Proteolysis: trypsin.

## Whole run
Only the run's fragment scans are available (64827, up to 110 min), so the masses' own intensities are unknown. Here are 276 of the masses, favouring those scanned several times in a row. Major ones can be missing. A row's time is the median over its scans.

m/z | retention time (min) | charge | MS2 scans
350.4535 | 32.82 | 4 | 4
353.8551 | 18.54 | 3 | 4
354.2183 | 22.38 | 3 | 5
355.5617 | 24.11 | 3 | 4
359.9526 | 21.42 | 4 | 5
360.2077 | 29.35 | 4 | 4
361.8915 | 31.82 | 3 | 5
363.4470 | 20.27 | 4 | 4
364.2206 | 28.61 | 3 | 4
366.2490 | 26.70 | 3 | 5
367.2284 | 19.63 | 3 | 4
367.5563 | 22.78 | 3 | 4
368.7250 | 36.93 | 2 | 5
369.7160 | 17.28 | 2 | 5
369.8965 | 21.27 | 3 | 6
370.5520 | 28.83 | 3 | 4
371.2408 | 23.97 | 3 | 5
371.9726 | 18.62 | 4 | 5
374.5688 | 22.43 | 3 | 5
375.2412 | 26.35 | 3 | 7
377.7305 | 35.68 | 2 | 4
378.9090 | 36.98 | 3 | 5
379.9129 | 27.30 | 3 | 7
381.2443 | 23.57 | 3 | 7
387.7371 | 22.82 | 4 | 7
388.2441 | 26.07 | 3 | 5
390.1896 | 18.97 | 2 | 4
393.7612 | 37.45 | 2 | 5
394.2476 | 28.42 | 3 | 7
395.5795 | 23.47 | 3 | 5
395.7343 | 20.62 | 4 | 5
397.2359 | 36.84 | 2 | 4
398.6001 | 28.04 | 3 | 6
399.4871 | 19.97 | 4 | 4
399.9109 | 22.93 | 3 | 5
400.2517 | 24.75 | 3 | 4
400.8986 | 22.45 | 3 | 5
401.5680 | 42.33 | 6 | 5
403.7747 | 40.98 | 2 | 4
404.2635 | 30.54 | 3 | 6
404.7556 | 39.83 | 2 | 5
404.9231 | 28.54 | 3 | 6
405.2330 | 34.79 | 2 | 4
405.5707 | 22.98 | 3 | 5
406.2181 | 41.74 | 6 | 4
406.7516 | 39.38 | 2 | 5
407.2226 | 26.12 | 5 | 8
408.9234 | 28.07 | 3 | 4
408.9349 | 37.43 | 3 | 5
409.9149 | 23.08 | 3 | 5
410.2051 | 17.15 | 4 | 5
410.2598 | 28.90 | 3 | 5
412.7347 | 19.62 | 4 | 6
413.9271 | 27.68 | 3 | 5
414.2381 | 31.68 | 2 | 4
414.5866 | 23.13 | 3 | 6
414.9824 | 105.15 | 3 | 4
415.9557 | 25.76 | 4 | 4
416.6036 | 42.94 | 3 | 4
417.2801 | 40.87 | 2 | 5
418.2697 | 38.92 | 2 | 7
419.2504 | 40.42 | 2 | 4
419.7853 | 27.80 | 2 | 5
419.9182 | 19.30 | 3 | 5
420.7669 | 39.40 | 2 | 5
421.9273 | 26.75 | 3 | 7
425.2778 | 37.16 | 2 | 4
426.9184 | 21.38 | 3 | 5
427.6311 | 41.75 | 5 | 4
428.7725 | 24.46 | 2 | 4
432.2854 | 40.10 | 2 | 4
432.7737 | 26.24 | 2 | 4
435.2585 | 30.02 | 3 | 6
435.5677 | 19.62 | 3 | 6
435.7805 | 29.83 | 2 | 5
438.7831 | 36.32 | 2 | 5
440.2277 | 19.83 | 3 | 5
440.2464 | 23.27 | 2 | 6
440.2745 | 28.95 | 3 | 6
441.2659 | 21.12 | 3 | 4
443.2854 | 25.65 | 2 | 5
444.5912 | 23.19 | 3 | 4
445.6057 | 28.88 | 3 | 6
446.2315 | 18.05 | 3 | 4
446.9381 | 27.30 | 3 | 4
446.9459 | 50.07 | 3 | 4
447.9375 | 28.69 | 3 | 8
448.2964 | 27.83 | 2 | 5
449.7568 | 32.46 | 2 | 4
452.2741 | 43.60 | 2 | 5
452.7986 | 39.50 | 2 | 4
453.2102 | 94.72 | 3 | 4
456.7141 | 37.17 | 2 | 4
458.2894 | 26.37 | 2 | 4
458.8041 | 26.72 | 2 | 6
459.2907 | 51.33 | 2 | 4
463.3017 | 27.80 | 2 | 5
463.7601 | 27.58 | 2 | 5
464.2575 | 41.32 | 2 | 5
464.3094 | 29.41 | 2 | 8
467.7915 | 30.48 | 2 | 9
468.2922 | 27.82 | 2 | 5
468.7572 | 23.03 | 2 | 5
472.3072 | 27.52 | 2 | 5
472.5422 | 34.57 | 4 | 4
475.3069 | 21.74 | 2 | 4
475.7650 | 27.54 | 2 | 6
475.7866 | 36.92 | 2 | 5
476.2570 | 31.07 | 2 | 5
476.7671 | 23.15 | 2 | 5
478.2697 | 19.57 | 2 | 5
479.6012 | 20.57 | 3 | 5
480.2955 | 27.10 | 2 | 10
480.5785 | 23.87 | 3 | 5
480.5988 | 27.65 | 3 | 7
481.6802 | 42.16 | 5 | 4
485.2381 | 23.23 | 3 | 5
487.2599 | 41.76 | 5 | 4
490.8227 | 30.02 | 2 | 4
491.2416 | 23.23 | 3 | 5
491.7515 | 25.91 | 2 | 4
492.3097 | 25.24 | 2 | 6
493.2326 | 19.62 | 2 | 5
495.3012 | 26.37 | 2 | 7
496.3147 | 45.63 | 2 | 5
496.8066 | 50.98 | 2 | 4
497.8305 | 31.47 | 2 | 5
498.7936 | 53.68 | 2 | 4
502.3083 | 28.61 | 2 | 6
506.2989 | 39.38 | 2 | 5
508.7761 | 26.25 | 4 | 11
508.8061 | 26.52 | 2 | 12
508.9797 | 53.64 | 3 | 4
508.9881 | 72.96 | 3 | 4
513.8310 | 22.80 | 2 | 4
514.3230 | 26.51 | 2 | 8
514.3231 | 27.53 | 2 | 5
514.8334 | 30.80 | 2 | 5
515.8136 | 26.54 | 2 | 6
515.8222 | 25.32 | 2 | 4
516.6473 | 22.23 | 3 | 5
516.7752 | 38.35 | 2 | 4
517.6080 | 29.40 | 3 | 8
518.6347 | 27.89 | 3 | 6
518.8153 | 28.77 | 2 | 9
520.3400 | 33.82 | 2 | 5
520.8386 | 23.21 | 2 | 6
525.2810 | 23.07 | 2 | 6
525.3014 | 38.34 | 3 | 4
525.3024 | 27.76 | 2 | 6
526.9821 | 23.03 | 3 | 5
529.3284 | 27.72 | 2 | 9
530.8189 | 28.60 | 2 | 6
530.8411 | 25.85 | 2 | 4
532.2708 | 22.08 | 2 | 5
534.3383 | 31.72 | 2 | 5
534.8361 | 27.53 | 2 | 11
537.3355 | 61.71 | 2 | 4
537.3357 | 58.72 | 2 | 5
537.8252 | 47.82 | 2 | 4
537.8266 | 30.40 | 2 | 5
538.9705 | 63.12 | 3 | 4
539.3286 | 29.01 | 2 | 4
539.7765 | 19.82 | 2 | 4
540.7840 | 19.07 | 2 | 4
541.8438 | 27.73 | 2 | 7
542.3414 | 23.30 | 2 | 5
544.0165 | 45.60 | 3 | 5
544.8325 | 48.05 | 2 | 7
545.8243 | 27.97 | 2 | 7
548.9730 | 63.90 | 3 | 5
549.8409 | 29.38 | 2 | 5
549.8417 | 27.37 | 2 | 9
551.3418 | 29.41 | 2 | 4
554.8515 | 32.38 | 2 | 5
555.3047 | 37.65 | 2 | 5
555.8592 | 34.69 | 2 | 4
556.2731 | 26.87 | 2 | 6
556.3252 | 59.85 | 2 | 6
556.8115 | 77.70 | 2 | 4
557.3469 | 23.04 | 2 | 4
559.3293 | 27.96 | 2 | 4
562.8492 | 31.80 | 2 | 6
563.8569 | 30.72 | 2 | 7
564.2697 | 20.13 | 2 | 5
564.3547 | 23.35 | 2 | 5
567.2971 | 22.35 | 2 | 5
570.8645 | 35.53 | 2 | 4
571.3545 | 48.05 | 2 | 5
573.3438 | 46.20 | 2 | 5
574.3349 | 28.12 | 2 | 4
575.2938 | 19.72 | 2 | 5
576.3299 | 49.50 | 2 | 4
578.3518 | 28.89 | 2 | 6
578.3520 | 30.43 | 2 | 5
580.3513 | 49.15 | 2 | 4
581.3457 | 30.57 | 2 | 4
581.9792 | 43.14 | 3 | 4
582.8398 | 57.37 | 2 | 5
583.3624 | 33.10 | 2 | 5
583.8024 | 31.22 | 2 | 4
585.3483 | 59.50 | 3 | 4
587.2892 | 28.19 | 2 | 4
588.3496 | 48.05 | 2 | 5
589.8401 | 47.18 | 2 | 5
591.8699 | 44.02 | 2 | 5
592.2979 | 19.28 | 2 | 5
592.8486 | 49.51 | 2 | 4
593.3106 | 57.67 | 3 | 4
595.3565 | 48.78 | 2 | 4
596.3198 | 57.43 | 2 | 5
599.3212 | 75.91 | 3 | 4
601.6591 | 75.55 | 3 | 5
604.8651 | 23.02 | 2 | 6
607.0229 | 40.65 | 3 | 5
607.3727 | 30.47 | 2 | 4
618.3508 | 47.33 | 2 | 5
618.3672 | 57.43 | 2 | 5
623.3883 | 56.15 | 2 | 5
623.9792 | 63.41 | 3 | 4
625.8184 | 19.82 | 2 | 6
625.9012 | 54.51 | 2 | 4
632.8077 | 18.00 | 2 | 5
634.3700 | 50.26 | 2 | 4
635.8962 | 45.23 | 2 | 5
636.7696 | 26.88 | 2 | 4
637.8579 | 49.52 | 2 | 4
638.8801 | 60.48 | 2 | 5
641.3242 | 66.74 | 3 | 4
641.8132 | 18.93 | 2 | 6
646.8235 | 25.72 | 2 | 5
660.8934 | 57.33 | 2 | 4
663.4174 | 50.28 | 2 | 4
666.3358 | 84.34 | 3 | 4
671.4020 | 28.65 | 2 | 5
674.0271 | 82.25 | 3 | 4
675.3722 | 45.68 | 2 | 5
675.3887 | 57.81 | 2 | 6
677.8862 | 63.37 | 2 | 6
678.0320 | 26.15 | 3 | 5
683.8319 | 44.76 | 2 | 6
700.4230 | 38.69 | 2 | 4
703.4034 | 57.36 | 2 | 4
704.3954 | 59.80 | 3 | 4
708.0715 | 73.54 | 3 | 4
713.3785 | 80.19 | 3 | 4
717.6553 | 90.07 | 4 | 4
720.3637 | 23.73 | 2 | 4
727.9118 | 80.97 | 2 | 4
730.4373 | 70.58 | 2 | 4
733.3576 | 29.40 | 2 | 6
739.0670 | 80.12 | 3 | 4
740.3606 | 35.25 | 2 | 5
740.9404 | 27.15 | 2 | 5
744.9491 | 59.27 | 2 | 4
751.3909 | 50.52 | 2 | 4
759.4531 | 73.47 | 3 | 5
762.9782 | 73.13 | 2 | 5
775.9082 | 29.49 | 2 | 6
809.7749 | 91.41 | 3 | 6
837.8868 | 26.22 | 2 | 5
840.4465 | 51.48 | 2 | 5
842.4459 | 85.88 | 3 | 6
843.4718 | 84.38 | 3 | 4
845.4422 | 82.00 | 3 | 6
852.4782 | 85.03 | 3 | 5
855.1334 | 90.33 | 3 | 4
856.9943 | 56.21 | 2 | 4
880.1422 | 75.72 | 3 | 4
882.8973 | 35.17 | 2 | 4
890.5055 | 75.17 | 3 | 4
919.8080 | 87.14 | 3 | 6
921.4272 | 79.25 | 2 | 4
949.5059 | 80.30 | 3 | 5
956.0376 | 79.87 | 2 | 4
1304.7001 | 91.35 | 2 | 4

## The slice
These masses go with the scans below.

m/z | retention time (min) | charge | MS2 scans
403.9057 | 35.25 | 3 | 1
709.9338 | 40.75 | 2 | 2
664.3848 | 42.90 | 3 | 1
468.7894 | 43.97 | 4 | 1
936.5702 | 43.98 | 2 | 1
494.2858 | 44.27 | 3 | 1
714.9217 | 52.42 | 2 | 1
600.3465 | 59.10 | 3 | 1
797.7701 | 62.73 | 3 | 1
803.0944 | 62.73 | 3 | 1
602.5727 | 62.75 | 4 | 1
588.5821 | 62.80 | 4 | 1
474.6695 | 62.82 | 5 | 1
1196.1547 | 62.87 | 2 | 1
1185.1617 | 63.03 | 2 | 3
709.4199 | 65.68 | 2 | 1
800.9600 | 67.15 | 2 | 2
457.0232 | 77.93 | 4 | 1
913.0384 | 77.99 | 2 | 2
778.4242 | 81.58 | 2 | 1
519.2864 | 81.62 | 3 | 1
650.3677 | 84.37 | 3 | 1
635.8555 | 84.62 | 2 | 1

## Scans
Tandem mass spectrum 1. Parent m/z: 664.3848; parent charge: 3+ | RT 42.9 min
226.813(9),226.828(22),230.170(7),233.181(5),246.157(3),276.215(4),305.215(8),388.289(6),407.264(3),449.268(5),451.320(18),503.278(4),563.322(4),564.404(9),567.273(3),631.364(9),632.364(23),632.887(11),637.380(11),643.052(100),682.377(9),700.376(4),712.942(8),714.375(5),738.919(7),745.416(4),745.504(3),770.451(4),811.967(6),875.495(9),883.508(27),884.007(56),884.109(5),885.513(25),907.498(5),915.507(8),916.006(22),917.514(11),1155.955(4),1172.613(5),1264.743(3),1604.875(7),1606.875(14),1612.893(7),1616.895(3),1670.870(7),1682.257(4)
Candidates, best first:
1) (tmtpro)-M(ox)DK(tmtpro)ENNALK(tmtpro) | fairly confident, 90%
Fragment assignments:
* 305.22 = intact tag
* 451.32 = y1
* 503.28 = b2-CH4SO
* 564.40 = y2
* 567.27 = b2
* 643.05 = precursor-CH4SO 3+
* 712.94 = y7 2+
* 714.38 = b7 2+
* 770.45 = y8 2+

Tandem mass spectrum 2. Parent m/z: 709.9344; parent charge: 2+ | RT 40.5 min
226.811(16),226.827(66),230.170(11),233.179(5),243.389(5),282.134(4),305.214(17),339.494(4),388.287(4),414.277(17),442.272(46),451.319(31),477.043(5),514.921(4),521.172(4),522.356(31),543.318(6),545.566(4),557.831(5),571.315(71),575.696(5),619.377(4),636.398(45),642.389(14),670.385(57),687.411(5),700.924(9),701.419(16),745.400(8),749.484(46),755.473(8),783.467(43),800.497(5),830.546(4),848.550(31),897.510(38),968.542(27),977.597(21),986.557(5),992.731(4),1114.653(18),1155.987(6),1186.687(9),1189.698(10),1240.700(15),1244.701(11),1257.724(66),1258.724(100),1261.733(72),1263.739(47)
Candidates, best first:
1) (tmtpro)-HEVLNAK(tmtpro) | confident, 99%
Fragment assignments:
* 305.21 = intact tag
* 414.28 = a1
* 442.27 = b1
* 451.32 = y1
* 522.36 = y2
* 543.32 = a2
* 571.32 = b2
* 619.38 = y3-NH3
* 636.40 = y3
* 642.39 = a3
* 670.39 = b3
* 700.92 = precursor-H2O 2+
* 701.42 = precursor-NH3 2+
* 749.48 = y4
* 755.47 = a4
* 783.47 = b4
* 848.55 = y5
* 897.51 = b5
* 968.54 = b6
* 977.60 = y6

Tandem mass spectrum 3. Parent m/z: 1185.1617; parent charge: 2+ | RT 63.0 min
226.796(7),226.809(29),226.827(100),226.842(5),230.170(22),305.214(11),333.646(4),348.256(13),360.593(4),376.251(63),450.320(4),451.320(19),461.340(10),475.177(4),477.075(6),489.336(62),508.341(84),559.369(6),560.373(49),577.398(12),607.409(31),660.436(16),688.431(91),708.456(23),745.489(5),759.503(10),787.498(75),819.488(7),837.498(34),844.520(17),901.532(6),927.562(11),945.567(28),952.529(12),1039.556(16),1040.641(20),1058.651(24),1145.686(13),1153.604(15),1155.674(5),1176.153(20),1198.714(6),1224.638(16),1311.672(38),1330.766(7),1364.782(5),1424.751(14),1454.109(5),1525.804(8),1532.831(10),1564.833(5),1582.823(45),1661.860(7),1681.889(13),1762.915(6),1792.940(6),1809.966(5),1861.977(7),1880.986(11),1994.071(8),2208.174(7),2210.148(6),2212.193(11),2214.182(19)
Candidates, best first:
1) (tmtpro)-AIAQVGTISANSDETVGK(tmtpro) | confident, 99%
Fragment assignments:
* 305.21 = intact tag
* 348.26 = a1
* 376.25 = b1
* 451.32 = y1
* 461.34 = a2
* 489.34 = b2
* 508.34 = y2
* 560.37 = b3
* 607.41 = y3
* 660.44 = a4
* 688.43 = b4
* 708.46 = y4
* 759.50 = a5
* 787.50 = b5
* 819.49 = y5-H2O
* 837.50 = y5
* 844.52 = b6
* 927.56 = b7-H2O
* 945.57 = b7
* 952.53 = y6
* 1039.56 = y7
* 1040.64 = b8-H2O
* 1058.65 = b8
* 1145.69 = b9
* 1153.60 = y8
* 1176.15 = precursor-H2O 2+
* 1198.71 = b10-H2O
* 1224.64 = y9
* 1311.67 = y10
* 1330.77 = b11
* 1424.75 = y11
* 1525.80 = y12
* 1532.83 = b13
* 1582.82 = y13
* 1661.86 = b14
* 1681.89 = y14
* 1762.92 = b15
* 1861.98 = b16
* 1880.99 = y16
* 1994.07 = y17

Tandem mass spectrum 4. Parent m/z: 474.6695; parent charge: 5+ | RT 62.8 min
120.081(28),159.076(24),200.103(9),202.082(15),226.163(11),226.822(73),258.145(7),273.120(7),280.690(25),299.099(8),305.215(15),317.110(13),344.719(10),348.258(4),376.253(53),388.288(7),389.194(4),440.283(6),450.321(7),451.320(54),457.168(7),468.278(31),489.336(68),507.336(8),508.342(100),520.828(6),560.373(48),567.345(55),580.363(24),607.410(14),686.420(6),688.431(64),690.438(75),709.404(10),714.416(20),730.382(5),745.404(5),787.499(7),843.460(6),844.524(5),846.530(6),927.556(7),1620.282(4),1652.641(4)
The same neutral mass as scan 3, at another charge and at about the same time. The peaks in common include scan 3's b2, b3, b4, b5, b6, y1, y2 and y3.
Candidates, best first:
1) (tmtpro)-AIAQVGTISANSDETVGK(tmtpro) | confident, 99%
Fragment assignments:
* 159.08 = int GT
* 200.10 = int AQ
* 202.08 = int NS
* 226.16 = y1 2+
* 258.15 = int VGT
* 273.12 = int SAN
* 299.10 = int NSD-H2O
* 305.22 = intact tag
* 317.11 = int NSD
* 348.26 = a1
* 376.25 = b1
* 451.32 = y1
* 489.34 = b2
* 508.34 = y2
* 560.37 = b3
* 607.41 = y3
* 688.43 = b4
* 787.50 = b5
* 844.52 = b6
* 927.56 = b7-H2O

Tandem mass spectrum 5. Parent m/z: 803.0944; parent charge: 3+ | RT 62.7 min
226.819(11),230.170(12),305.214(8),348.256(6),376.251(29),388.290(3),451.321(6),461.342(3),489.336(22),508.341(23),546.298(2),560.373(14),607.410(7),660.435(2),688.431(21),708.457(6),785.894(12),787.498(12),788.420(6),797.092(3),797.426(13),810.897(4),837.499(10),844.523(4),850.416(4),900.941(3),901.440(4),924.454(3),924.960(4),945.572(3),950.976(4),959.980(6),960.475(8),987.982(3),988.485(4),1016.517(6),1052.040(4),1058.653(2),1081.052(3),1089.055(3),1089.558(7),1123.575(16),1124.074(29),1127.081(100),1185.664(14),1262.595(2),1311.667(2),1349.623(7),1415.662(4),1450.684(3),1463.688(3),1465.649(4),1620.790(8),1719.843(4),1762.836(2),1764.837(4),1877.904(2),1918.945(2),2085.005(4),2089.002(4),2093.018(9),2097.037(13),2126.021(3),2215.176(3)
Against scan 4, this peptide measures about 37.95 Da heavier. Shared peaks include that scan's b2, b3, b4, b5, b6, y1, y2 and y3.
Candidates, best first:
1) (tmtpro)-AIAQVGTISANSDETVGK(tmtpro) plus a potassium ion in place of a proton (+37.956 Da), site not determined | fairly confident, 90%
Fragment assignments:
* 305.21 = intact tag
* 348.26 = a1
* 376.25 = b1
* 451.32 = y1
* 461.34 = a2
* 489.34 = b2
* 508.34 = y2
* 560.37 = b3
* 607.41 = y3
* 660.44 = a4
* 688.43 = b4
* 708.46 = y4
* 787.50 = b5
* 797.09 = precursor-H2O 3+
* 797.43 = precursor-NH3 3+
* 810.90 = y13 2+
* 837.50 = y5
* 844.52 = b6
* 924.45 = y15 2+
* 924.96 = y15 2+ iso1
* 945.57 = b7
* 950.98 = y16-H2O 2+
* 959.98 = y16 2+
* 960.48 = y16 2+ iso1
* 1016.52 = y17 2+
* 1058.65 = b8
* 1262.60 = y9
* 1349.62 = y10
* 1620.79 = y13
* 1719.84 = y14
* 1918.95 = y16

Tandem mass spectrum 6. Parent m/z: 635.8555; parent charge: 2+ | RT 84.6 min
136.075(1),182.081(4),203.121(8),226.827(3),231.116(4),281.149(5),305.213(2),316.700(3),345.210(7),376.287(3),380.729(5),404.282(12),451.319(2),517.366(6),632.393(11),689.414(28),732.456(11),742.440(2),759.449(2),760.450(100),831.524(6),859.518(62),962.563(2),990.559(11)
Candidates, best first:
1) (tmtpro)-VLDGAVMVY | confident, 99%
Fragment assignments:
* 136.08 = Imm-Y
* 182.08 = y1
* 203.12 = int VM-CO
* 231.12 = int VM
* 281.15 = y2
* 305.21 = intact tag
* 376.29 = a1
* 404.28 = b1
* 517.37 = b2
* 632.39 = b3
* 689.41 = b4
* 732.46 = a5
* 742.44 = b5-H2O
* 760.45 = b5
* 831.52 = a6
* 859.52 = b6
* 962.56 = a7
* 990.56 = b7

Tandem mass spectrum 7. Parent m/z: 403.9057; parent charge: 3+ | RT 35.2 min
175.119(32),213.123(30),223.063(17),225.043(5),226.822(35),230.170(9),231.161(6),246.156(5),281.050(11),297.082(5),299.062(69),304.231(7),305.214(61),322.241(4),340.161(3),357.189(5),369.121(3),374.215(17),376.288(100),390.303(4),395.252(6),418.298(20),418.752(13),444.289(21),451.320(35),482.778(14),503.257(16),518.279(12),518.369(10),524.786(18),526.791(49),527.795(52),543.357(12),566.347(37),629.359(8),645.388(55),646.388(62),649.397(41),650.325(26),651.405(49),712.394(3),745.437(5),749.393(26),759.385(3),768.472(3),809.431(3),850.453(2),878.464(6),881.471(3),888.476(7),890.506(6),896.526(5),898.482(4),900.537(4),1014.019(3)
Candidates, best first:
1) (tmtpro)-RVFEQAR | confident, 99%
Fragment assignments:
* 175.12 = y1
* 231.16 = b1 2+
* 246.16 = y2
* 305.21 = intact tag
* 357.19 = y3-NH3
* 374.22 = y3
* 418.75 = b4 2+
* 482.78 = b5 2+
* 503.26 = y4
* 543.36 = b2-NH3
* 650.33 = y5
* 749.39 = y6

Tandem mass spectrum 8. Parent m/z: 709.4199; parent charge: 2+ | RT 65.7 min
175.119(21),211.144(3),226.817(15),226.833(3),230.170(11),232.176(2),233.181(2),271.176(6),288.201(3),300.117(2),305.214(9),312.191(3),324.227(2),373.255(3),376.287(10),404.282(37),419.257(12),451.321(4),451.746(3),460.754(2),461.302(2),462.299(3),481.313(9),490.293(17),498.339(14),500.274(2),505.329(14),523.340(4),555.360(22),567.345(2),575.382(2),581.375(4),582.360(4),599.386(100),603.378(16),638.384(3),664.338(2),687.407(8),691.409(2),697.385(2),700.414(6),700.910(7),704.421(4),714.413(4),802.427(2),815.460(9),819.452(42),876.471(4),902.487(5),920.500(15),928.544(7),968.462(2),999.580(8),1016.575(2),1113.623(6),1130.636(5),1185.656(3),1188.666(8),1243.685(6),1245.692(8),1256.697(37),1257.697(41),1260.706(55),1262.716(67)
Candidates, best first:
1) (tmtpro)-NAITDTPLLR | confident, 99%
Fragment assignments:
* 175.12 = y1
* 211.14 = int PL
* 271.18 = y2-NH3
* 288.20 = y2
* 305.21 = intact tag
* 312.19 = int TPL
* 324.23 = int PLL
* 419.26 = b1
* 462.30 = a2
* 481.31 = y4-NH3
* 490.29 = b2
* 498.34 = y4
* 575.38 = a3
* 581.38 = y5-H2O
* 582.36 = y5-NH3
* 599.39 = y5
* 603.38 = b3
* 697.39 = y6-NH3
* 700.41 = precursor-H2O 2+
* 700.91 = precursor-NH3 2+
* 704.42 = b4
* 714.41 = y6
* 802.43 = b5-NH3
* 815.46 = y7
* 819.45 = b5
* 902.49 = b6-H2O
* 920.50 = b6
* 928.54 = y8
* 999.58 = y9
* 1130.64 = b8

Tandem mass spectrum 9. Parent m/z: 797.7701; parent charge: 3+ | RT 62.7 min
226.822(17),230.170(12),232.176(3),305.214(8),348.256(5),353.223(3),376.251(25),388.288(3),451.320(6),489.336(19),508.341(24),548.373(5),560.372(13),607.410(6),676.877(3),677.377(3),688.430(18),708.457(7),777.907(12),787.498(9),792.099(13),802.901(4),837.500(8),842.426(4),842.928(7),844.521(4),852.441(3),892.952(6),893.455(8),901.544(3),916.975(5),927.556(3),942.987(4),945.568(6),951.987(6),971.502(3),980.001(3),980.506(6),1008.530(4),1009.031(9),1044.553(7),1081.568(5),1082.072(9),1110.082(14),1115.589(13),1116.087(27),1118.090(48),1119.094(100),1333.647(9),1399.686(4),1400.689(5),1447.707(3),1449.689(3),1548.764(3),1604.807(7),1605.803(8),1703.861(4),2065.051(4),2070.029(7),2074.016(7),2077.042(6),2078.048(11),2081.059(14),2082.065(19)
Against scan 4, the neutral mass is about 21.98 Da heavier. The peaks in common include that scan's b2, b3, b4, b5, b6, y1, y2 and y3.
Candidates, best first:
1) (tmtpro)-AIAQVGTISANSDETVGK(tmtpro) with a sodium ion in place of a proton (+21.982 Da) (unlocalised) | fairly confident, 90%
Fragment assignments:
* 305.21 = intact tag
* 348.26 = a1
* 376.25 = b1
* 451.32 = y1
* 489.34 = b2
* 508.34 = y2
* 560.37 = b3
* 607.41 = y3
* 688.43 = b4
* 708.46 = y4
* 787.50 = b5
* 792.10 = precursor-NH3 3+
* 802.90 = y13 2+
* 837.50 = y5
* 844.52 = b6
* 852.44 = y14 2+
* 927.56 = b7-H2O
* 942.99 = y16-H2O 2+
* 945.57 = b7
* 951.99 = y16 2+
* 1008.53 = y17 2+
* 1009.03 = y17 2+ iso1
* 1333.65 = y10
* 1604.81 = y13
* 1605.80 = y13 iso1
* 1703.86 = y14

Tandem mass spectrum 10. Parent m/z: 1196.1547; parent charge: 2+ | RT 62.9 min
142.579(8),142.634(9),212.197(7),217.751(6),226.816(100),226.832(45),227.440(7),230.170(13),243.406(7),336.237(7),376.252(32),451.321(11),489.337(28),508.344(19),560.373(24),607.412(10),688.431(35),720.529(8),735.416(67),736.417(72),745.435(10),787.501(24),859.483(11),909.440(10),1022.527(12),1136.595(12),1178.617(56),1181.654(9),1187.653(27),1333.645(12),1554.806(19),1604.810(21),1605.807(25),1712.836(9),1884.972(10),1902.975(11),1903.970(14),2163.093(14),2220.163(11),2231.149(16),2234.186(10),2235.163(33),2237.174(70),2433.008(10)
The same neutral mass as scan 9, in a different charge state and at about the same time. A modification may sit on another residue here, which would move the fragments between the two sites. Shared peaks include scan 9's b3, b4, b5, y1, y2, y3, y10 and y13.
Candidates, best first:
1) (tmtpro)-AIAQVGTISANSDETVGK(tmtpro) with a sodium ion in place of a proton (+21.982 Da); the site is not settled | fairly confident, 90%
Fragment assignments:
* 376.25 = b1
* 451.32 = y1
* 489.34 = b2
* 508.34 = y2
* 560.37 = b3
* 607.41 = y3
* 688.43 = b4
* 787.50 = b5
* 859.48 = y5
* 1187.65 = precursor-NH3 2+
* 1333.65 = y10
* 1604.81 = y13
* 1605.81 = y13 iso1
* 1884.97 = y16-H2O
* 1902.98 = y16
* 1903.97 = y16 iso1

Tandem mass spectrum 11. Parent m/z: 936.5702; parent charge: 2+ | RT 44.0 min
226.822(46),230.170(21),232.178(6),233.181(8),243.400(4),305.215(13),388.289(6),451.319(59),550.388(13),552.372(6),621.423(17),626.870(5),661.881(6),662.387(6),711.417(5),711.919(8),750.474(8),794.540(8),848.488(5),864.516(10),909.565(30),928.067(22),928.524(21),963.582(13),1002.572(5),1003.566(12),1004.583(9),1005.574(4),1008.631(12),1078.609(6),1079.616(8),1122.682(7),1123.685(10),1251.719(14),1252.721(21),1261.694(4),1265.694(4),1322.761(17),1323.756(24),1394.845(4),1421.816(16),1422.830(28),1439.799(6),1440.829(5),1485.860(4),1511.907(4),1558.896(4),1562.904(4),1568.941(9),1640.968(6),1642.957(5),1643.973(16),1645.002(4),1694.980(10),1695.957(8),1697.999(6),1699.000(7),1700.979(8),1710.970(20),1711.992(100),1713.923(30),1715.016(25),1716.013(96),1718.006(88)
Candidates, best first:
1) (tmtpro)-GK(tmtpro)DVNEAVK(tmtpro) | confident, 99%
Fragment assignments:
* 305.22 = intact tag
* 451.32 = y1
* 550.39 = y2
* 621.42 = y3
* 661.88 = b7 2+
* 662.39 = b7 2+ iso1
* 711.42 = b8 2+
* 711.92 = b8 2+ iso1
* 750.47 = y4
* 794.54 = b2
* 864.52 = y5
* 909.57 = b3
* 928.07 = precursor-NH3 2+
* 963.58 = y6
* 1008.63 = b4
* 1078.61 = y7
* 1122.68 = b5
* 1251.72 = b6
* 1322.76 = b7
* 1323.76 = b7 iso1
* 1421.82 = b8
* 1422.83 = b8 iso1

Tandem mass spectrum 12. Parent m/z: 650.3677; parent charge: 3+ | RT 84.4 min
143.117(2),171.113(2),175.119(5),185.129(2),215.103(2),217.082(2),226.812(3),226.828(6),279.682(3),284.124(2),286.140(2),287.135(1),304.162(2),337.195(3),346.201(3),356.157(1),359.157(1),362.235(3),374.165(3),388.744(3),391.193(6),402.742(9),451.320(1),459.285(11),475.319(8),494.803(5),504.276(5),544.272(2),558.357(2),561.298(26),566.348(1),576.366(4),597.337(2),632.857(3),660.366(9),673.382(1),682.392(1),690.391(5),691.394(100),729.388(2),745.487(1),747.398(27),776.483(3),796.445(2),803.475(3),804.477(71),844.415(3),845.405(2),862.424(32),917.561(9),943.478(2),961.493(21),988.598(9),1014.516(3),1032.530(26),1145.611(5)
Candidates, best first:
1) (tmtpro)-GLTDIIAVDSVGLSER | confident, 99%
Fragment assignments:
* 143.12 = int AV-CO
* 171.11 = int AV
* 175.12 = y1
* 185.13 = int IA
* 215.10 = int VD
* 217.08 = int TD
* 286.14 = int AVD
* 287.14 = y2-NH3
* 304.16 = y2
* 359.16 = int DSVG
* 362.24 = b1
* 374.17 = y3-NH3
* 391.19 = y3
* 475.32 = b2
* 504.28 = y4
* 544.27 = y5-NH3
* 558.36 = b3-H2O
* 561.30 = y5
* 576.37 = b3
* 660.37 = y6
* 673.38 = b4-H2O
* 691.39 = b4
* 729.39 = y7-H2O
* 747.40 = y7
* 776.48 = a5
* 804.48 = b5
* 844.42 = y8-H2O
* 845.41 = y8-NH3
* 862.42 = y8
* 917.56 = b6
* 943.48 = y9-H2O
* 961.49 = y9
* 988.60 = b7
* 1014.52 = y10-H2O
* 1032.53 = y10
* 1145.61 = y11

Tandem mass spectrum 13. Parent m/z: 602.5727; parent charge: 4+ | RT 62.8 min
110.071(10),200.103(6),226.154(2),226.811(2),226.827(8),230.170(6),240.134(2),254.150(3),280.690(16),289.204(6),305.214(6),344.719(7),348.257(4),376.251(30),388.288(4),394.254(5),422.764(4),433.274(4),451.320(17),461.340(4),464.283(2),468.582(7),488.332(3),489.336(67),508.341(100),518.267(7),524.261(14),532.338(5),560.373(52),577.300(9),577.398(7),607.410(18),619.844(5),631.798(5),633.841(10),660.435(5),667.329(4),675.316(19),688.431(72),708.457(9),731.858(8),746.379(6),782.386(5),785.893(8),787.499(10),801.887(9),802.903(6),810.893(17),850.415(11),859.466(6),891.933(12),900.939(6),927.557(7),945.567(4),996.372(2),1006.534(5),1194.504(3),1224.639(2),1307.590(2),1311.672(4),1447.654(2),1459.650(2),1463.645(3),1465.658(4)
The same neutral mass as scan 5, at another charge and at about the same time. The peaks in common include scan 5's b4, b5, b7, y1, y2, y3, y4 and y13 2+.
Candidates, best first:
1) (tmtpro)-AIAQVGTISANSDETVGK(tmtpro) with a potassium ion in place of a proton (+37.956 Da); the site is not settled | fairly confident, 90%
Fragment assignments:
* 200.10 = int AQ
* 305.21 = intact tag
* 348.26 = a1
* 376.25 = b1
* 451.32 = y1
* 461.34 = a2
* 489.34 = b2
* 508.34 = y2
* 560.37 = b3
* 607.41 = y3
* 631.80 = y9 2+
* 660.44 = a4
* 675.32 = y10 2+
* 688.43 = b4
* 708.46 = y4
* 731.86 = y11 2+
* 782.39 = y12 2+
* 787.50 = b5
* 801.89 = y13-H2O 2+
* 810.89 = y13 2+
* 927.56 = b7-H2O
* 945.57 = b7

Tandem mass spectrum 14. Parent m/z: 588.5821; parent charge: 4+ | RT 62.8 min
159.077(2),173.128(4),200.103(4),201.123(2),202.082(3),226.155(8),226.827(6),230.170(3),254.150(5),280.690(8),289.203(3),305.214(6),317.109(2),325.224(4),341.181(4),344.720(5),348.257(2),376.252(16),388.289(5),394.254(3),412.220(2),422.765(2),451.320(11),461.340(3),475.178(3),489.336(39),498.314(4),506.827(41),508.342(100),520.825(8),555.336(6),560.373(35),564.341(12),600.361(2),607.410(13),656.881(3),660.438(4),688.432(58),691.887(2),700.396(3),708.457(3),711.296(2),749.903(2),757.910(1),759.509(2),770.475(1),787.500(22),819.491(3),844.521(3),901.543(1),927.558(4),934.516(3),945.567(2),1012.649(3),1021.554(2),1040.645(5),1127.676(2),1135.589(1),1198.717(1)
Compared with scan 3, this peptide measures about 18.01 Da lighter. Recurring here: that scan's b3, b4, b5, b6, y1, y2, y3 and y4. Shifted by that mass: scan 3's b7 to 927.56, b8 to 1040.65, b9 to 1127.68.
Candidates, best first:
1) (tmtpro)-AIAQVGT(-h2o)ISANSDETVGK(tmtpro) | tentative, 55%
2) (tmtpro)-AIAQVGTIS(-h2o)ANSDETVGK(tmtpro) | doubtful, 20%
Fragment assignments, assuming the first:
* 159.08 = int SA
* 173.13 = int IS-CO
* 200.10 = int AQ
* 201.12 = int IS
* 202.08 = int NS
* 254.15 = int GT(-h2o)I
* 305.21 = intact tag
* 317.11 = int NSD
* 341.18 = int GT(-h2o)IS
* 348.26 = a1
* 376.25 = b1
* 451.32 = y1
* 461.34 = a2
* 489.34 = b2
* 508.34 = y2
* 560.37 = b3
* 607.41 = y3
* 660.44 = a4
* 688.43 = b4
* 708.46 = y4
* 759.51 = a5
* 770.48 = b5-NH3
* 787.50 = b5
* 819.49 = y5-H2O
* 844.52 = b6
* 927.56 = b7
* 934.52 = y6-H2O
* 1012.65 = a8
* 1021.55 = y7-H2O
* 1040.65 = b8
* 1127.68 = b9
* 1135.59 = y8-H2O
* 1198.72 = b10

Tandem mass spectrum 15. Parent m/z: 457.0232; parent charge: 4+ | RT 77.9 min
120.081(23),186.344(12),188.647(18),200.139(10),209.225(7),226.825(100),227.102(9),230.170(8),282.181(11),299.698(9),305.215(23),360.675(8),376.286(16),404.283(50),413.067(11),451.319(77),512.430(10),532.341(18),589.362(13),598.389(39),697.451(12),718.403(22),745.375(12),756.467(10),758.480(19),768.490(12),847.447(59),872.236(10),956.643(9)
Candidates, best first:
1) (tmtpro)-VQGEEPLAVFK(tmtpro) | confident, 99%
Fragment assignments:
* 120.08 = Imm-F
* 227.10 = int EP
* 282.18 = int PLA
* 299.70 = y2 2+
* 305.22 = intact tag
* 376.29 = a1
* 404.28 = b1
* 451.32 = y1
* 532.34 = b2
* 589.36 = b3
* 598.39 = y2
* 697.45 = y3
* 718.40 = b4
* 768.49 = y4
* 847.45 = b5

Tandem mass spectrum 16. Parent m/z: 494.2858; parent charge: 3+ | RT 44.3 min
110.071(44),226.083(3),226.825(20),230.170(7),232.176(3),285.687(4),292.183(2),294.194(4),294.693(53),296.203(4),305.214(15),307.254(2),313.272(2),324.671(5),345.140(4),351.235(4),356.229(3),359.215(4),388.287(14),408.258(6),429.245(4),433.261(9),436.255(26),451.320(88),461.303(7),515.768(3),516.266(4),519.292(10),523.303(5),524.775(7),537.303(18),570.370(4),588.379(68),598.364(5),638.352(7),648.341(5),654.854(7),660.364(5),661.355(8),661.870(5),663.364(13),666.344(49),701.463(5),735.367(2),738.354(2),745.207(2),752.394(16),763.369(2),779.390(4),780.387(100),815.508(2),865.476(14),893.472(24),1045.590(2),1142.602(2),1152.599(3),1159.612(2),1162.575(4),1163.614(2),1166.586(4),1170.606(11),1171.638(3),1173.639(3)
Candidates, best first:
1) (tmtpro)-MTENIHK(tmtpro) | confident, 99%
Fragment assignments:
* 110.07 = Imm-H
* 294.69 = y2 2+
* 305.21 = intact tag
* 345.14 = int TEN
* 351.24 = y3 2+
* 408.26 = y4 2+
* 436.26 = b1
* 451.32 = y1
* 515.77 = b6 2+
* 516.27 = b6 2+ iso1
* 519.29 = b2-H2O
* 523.30 = y6 2+
* 537.30 = b2
* 570.37 = y2-H2O
* 588.38 = y2
* 638.35 = a3
* 648.34 = b3-H2O
* 666.34 = b3
* 701.46 = y3
* 752.39 = a4
* 780.39 = b4
* 815.51 = y4
* 865.48 = a5
* 893.47 = b5
* 1045.59 = y6

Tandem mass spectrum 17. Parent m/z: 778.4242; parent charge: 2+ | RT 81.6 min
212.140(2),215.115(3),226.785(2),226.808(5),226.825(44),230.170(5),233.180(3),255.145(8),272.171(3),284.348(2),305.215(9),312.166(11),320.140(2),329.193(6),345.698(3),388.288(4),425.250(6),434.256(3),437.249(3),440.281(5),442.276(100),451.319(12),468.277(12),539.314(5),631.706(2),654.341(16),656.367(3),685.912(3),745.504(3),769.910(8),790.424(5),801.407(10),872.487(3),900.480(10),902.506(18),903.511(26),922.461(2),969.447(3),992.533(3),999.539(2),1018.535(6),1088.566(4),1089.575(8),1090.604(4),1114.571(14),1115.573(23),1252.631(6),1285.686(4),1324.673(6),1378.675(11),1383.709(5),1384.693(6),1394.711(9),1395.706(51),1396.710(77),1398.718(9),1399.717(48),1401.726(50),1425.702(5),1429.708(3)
Candidates, best first:
1) (tmtpro)-YADFVVDLGPR | confident, 99%
Fragment assignments:
* 255.15 = y2-NH3
* 272.17 = y2
* 305.22 = intact tag
* 312.17 = y3-NH3
* 329.19 = y3
* 425.25 = y4-NH3
* 440.28 = a1
* 442.28 = y4
* 468.28 = b1
* 539.31 = b2
* 654.34 = b3
* 656.37 = y6
* 769.91 = precursor-NH3 2+
* 801.41 = b4
* 872.49 = a5
* 900.48 = b5
* 902.51 = y8
* 999.54 = b6
* 1088.57 = y10
* 1114.57 = b7

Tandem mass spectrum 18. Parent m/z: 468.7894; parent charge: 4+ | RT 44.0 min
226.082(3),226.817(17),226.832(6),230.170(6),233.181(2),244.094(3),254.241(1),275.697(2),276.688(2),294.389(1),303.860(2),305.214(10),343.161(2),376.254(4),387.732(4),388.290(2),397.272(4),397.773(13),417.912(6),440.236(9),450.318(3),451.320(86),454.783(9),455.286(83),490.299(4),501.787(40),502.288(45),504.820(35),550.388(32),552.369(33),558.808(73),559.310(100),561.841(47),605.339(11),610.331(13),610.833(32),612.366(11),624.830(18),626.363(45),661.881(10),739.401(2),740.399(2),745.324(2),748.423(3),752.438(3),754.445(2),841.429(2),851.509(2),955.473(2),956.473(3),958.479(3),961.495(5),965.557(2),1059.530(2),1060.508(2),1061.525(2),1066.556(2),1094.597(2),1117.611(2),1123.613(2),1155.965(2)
Same neutral mass as scan 11, at another charge and at about the same time. The peaks in common include that scan's b7 2+, y1 and y2.
Candidates, best first:
1) (tmtpro)-GK(tmtpro)DVNEAVK(tmtpro) | confident, 99%
Fragment assignments:
* 226.08 = int NE-H2O
* 244.09 = int NE
* 275.70 = y2 2+
* 305.21 = intact tag
* 343.16 = int VNE
* 397.77 = b2 2+
* 451.32 = y1
* 455.29 = b3 2+
* 504.82 = b4 2+
* 550.39 = y2
* 561.84 = b5 2+
* 626.36 = b6 2+
* 661.88 = b7 2+

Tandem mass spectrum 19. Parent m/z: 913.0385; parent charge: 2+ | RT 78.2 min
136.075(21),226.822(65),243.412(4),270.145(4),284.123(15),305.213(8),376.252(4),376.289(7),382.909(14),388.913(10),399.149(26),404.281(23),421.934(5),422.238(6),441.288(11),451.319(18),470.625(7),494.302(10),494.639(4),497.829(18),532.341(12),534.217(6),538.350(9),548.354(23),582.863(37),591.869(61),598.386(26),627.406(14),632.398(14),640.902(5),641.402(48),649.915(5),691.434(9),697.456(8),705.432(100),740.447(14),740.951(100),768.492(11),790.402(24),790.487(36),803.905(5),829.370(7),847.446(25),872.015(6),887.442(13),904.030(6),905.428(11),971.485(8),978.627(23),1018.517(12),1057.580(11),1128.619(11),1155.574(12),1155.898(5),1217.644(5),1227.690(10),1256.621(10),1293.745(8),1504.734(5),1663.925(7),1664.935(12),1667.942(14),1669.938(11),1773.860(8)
The same neutral mass as scan 15, at another charge and at about the same time. Shared peaks include that scan's b1, b2, b5, y1, y2, y3 and y4.
Candidates, best first:
1) (tmtpro)-VQGEEPLAVFK(tmtpro) | confident, 99%
Fragment assignments:
* 305.21 = intact tag
* 376.29 = a1
* 404.28 = b1
* 441.29 = y5 2+
* 451.32 = y1
* 532.34 = b2
* 598.39 = y2
* 697.46 = y3
* 768.49 = y4
* 847.45 = b5
* 904.03 = precursor-H2O 2+
* 978.63 = y6
* 1057.58 = b7
* 1128.62 = b8
* 1227.69 = b9
* 1293.75 = y9
Likely co-fragmented peptide: (tmtpro)-K(tmtpro)GSITSVQAVYVPADDYTDPAPATTFTHLDATTNLDR, 5+, precursor 912.87. Ions: y7 790.40, y8 905.43, y9 1018.52, y10 1155.57, y11 1256.62, y13 1504.73, y16 1773.86

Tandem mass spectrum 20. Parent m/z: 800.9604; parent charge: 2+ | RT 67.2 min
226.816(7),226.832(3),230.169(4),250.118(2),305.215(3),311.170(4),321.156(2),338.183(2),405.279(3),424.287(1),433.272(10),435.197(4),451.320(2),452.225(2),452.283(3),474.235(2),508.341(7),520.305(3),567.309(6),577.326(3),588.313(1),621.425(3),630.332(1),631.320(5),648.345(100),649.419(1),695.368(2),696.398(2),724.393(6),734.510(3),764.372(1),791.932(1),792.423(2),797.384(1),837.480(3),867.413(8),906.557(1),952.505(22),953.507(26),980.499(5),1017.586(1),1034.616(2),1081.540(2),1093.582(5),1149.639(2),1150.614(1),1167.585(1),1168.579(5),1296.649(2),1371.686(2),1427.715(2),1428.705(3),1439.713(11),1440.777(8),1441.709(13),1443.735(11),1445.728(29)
Candidates, best first:
1) (tmtpro)-FDQGDIIGK(tmtpro) | fairly confident, 90%
Fragment assignments:
* 305.22 = intact tag
* 424.29 = a1
* 451.32 = y1
* 452.28 = b1
* 508.34 = y2
* 567.31 = b2
* 621.43 = y3
* 695.37 = b3
* 734.51 = y4
* 867.41 = b5
* 906.56 = y6
* 980.50 = b6
* 1017.59 = y7-NH3
* 1034.62 = y7
* 1093.58 = b7
* 1149.64 = y8
* 1150.61 = b8
Likely co-fragmented peptide: (tmtpro)-QSGFLDPVNYR, 2+, precursor 800.43. Ions: y2 338.18, y3 452.23, b2 520.31, b3 577.33, y5 648.35, b4 724.39, b5 837.48, b6 952.51, y10 1167.59

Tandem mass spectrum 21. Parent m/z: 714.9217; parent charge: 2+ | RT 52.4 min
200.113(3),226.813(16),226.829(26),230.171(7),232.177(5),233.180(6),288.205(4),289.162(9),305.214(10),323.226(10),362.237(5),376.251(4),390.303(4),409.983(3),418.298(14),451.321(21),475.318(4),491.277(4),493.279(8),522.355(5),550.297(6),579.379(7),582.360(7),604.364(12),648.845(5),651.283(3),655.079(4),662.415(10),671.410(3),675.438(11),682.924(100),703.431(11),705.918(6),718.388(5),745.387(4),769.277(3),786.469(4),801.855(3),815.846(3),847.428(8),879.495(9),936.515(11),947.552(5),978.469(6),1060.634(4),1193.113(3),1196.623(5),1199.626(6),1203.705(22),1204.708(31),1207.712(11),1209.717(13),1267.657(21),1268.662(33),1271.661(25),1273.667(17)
Candidates, best first:
1) (tmtpro)-LGEVM(ox)GAK(tmtpro) | confident, 99%
Fragment assignments:
* 305.21 = intact tag
* 390.30 = a1
* 418.30 = b1
* 451.32 = y1
* 475.32 = b2
* 522.36 = y2
* 579.38 = y3
* 604.36 = b3
* 662.42 = y4-CH4SO
* 675.44 = a4
* 682.92 = precursor-CH4SO 2+
* 703.43 = b4
* 705.92 = precursor-H2O 2+
* 786.47 = b5-CH4SO
* 936.52 = y6-H2O
* 947.55 = y7-CH4SO
Likely co-fragmented peptide: (tmtpro)-GMGPAEMK(tmtpro), 2+, precursor 714.89. Ions: b2 493.28, b3 550.30, y2 582.36, b5 718.39, b6 847.43, y5 879.50, b7 978.47

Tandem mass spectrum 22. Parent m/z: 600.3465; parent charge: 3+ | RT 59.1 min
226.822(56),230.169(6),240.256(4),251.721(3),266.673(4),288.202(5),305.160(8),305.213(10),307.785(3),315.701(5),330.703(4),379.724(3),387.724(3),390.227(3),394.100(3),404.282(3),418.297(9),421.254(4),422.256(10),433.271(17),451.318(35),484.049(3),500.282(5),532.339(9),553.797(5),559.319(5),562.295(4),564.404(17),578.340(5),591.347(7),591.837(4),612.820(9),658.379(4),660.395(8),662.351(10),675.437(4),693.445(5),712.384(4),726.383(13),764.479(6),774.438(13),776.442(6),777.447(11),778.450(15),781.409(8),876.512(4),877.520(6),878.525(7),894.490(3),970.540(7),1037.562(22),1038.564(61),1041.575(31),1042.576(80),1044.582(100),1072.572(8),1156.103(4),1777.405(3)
Candidates, best first:
1) (tmtpro)-QVQNFNAEIK(tmtpro) | confident, 99%
Fragment assignments:
* 305.21 = intact tag
* 433.27 = b1
* 451.32 = y1
* 532.34 = b2
* 564.40 = y2
* 660.40 = b3
* 675.44 = y3-H2O
* 693.45 = y3
* 764.48 = y4
* 774.44 = b4
* 878.53 = y5

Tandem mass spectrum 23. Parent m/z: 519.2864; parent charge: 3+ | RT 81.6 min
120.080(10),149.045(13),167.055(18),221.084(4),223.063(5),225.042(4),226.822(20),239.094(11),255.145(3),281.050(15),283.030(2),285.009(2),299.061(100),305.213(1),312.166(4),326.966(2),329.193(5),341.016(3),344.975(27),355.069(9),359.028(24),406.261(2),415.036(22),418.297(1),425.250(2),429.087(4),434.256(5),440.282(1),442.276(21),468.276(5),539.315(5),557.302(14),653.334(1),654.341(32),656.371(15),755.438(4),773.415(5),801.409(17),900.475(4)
Same neutral mass as scan 17, at another charge and at about the same time. Recurring here: that scan's b1, b2, b3, b4, b5, y3, y4 and y6.
Candidates, best first:
1) (tmtpro)-YADFVVDLGPR | confident, 99%
Fragment assignments:
* 120.08 = Imm-F
* 255.15 = y2-NH3
* 305.21 = intact tag
* 312.17 = y3-NH3
* 329.19 = y3
* 425.25 = y4-NH3
* 440.28 = a1
* 442.28 = y4
* 468.28 = b1
* 539.32 = b2
* 557.30 = y5
* 654.34 = b3
* 656.37 = y6
* 755.44 = y7
* 773.42 = a4
* 801.41 = b4
* 900.48 = b5

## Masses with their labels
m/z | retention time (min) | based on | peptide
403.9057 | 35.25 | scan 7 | (tmtpro)-RVFEQAR
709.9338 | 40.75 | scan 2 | (tmtpro)-HEVLNAK(tmtpro)
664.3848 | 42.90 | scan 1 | (tmtpro)-M(ox)DK(tmtpro)ENNALK(tmtpro)
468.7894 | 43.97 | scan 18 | (tmtpro)-GK(tmtpro)DVNEAVK(tmtpro)
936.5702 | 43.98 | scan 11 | (tmtpro)-GK(tmtpro)DVNEAVK(tmtpro)
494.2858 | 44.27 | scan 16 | (tmtpro)-MTENIHK(tmtpro)
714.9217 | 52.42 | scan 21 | (tmtpro)-LGEVM(ox)GAK(tmtpro)
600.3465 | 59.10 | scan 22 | (tmtpro)-QVQNFNAEIK(tmtpro)
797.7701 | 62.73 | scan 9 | (tmtpro)-AIAQVGTISANSDETVGK(tmtpro) and a sodium ion in place of a proton (+21.982 Da), position not fixed by the fragments
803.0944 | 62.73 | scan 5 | (tmtpro)-AIAQVGTISANSDETVGK(tmtpro), carrying a potassium ion in place of a proton (+37.956 Da) at an undetermined site
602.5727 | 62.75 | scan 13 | (tmtpro)-AIAQVGTISANSDETVGK(tmtpro) and a potassium ion in place of a proton (+37.956 Da), position not fixed by the fragments
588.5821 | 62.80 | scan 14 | (tmtpro)-AIAQVGT(-h2o)ISANSDETVGK(tmtpro) (uncertain)
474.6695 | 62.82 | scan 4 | (tmtpro)-AIAQVGTISANSDETVGK(tmtpro)
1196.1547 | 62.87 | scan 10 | (tmtpro)-AIAQVGTISANSDETVGK(tmtpro) plus a sodium ion in place of a proton (+21.982 Da), site not determined
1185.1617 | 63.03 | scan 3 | (tmtpro)-AIAQVGTISANSDETVGK(tmtpro)
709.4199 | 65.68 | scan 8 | (tmtpro)-NAITDTPLLR
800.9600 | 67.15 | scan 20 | (tmtpro)-FDQGDIIGK(tmtpro)
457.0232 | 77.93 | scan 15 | (tmtpro)-VQGEEPLAVFK(tmtpro)
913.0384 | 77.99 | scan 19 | (tmtpro)-VQGEEPLAVFK(tmtpro)
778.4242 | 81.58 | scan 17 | (tmtpro)-YADFVVDLGPR
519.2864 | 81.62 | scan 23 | (tmtpro)-YADFVVDLGPR
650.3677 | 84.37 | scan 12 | (tmtpro)-GLTDIIAVDSVGLSER
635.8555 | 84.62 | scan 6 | (tmtpro)-VLDGAVMVY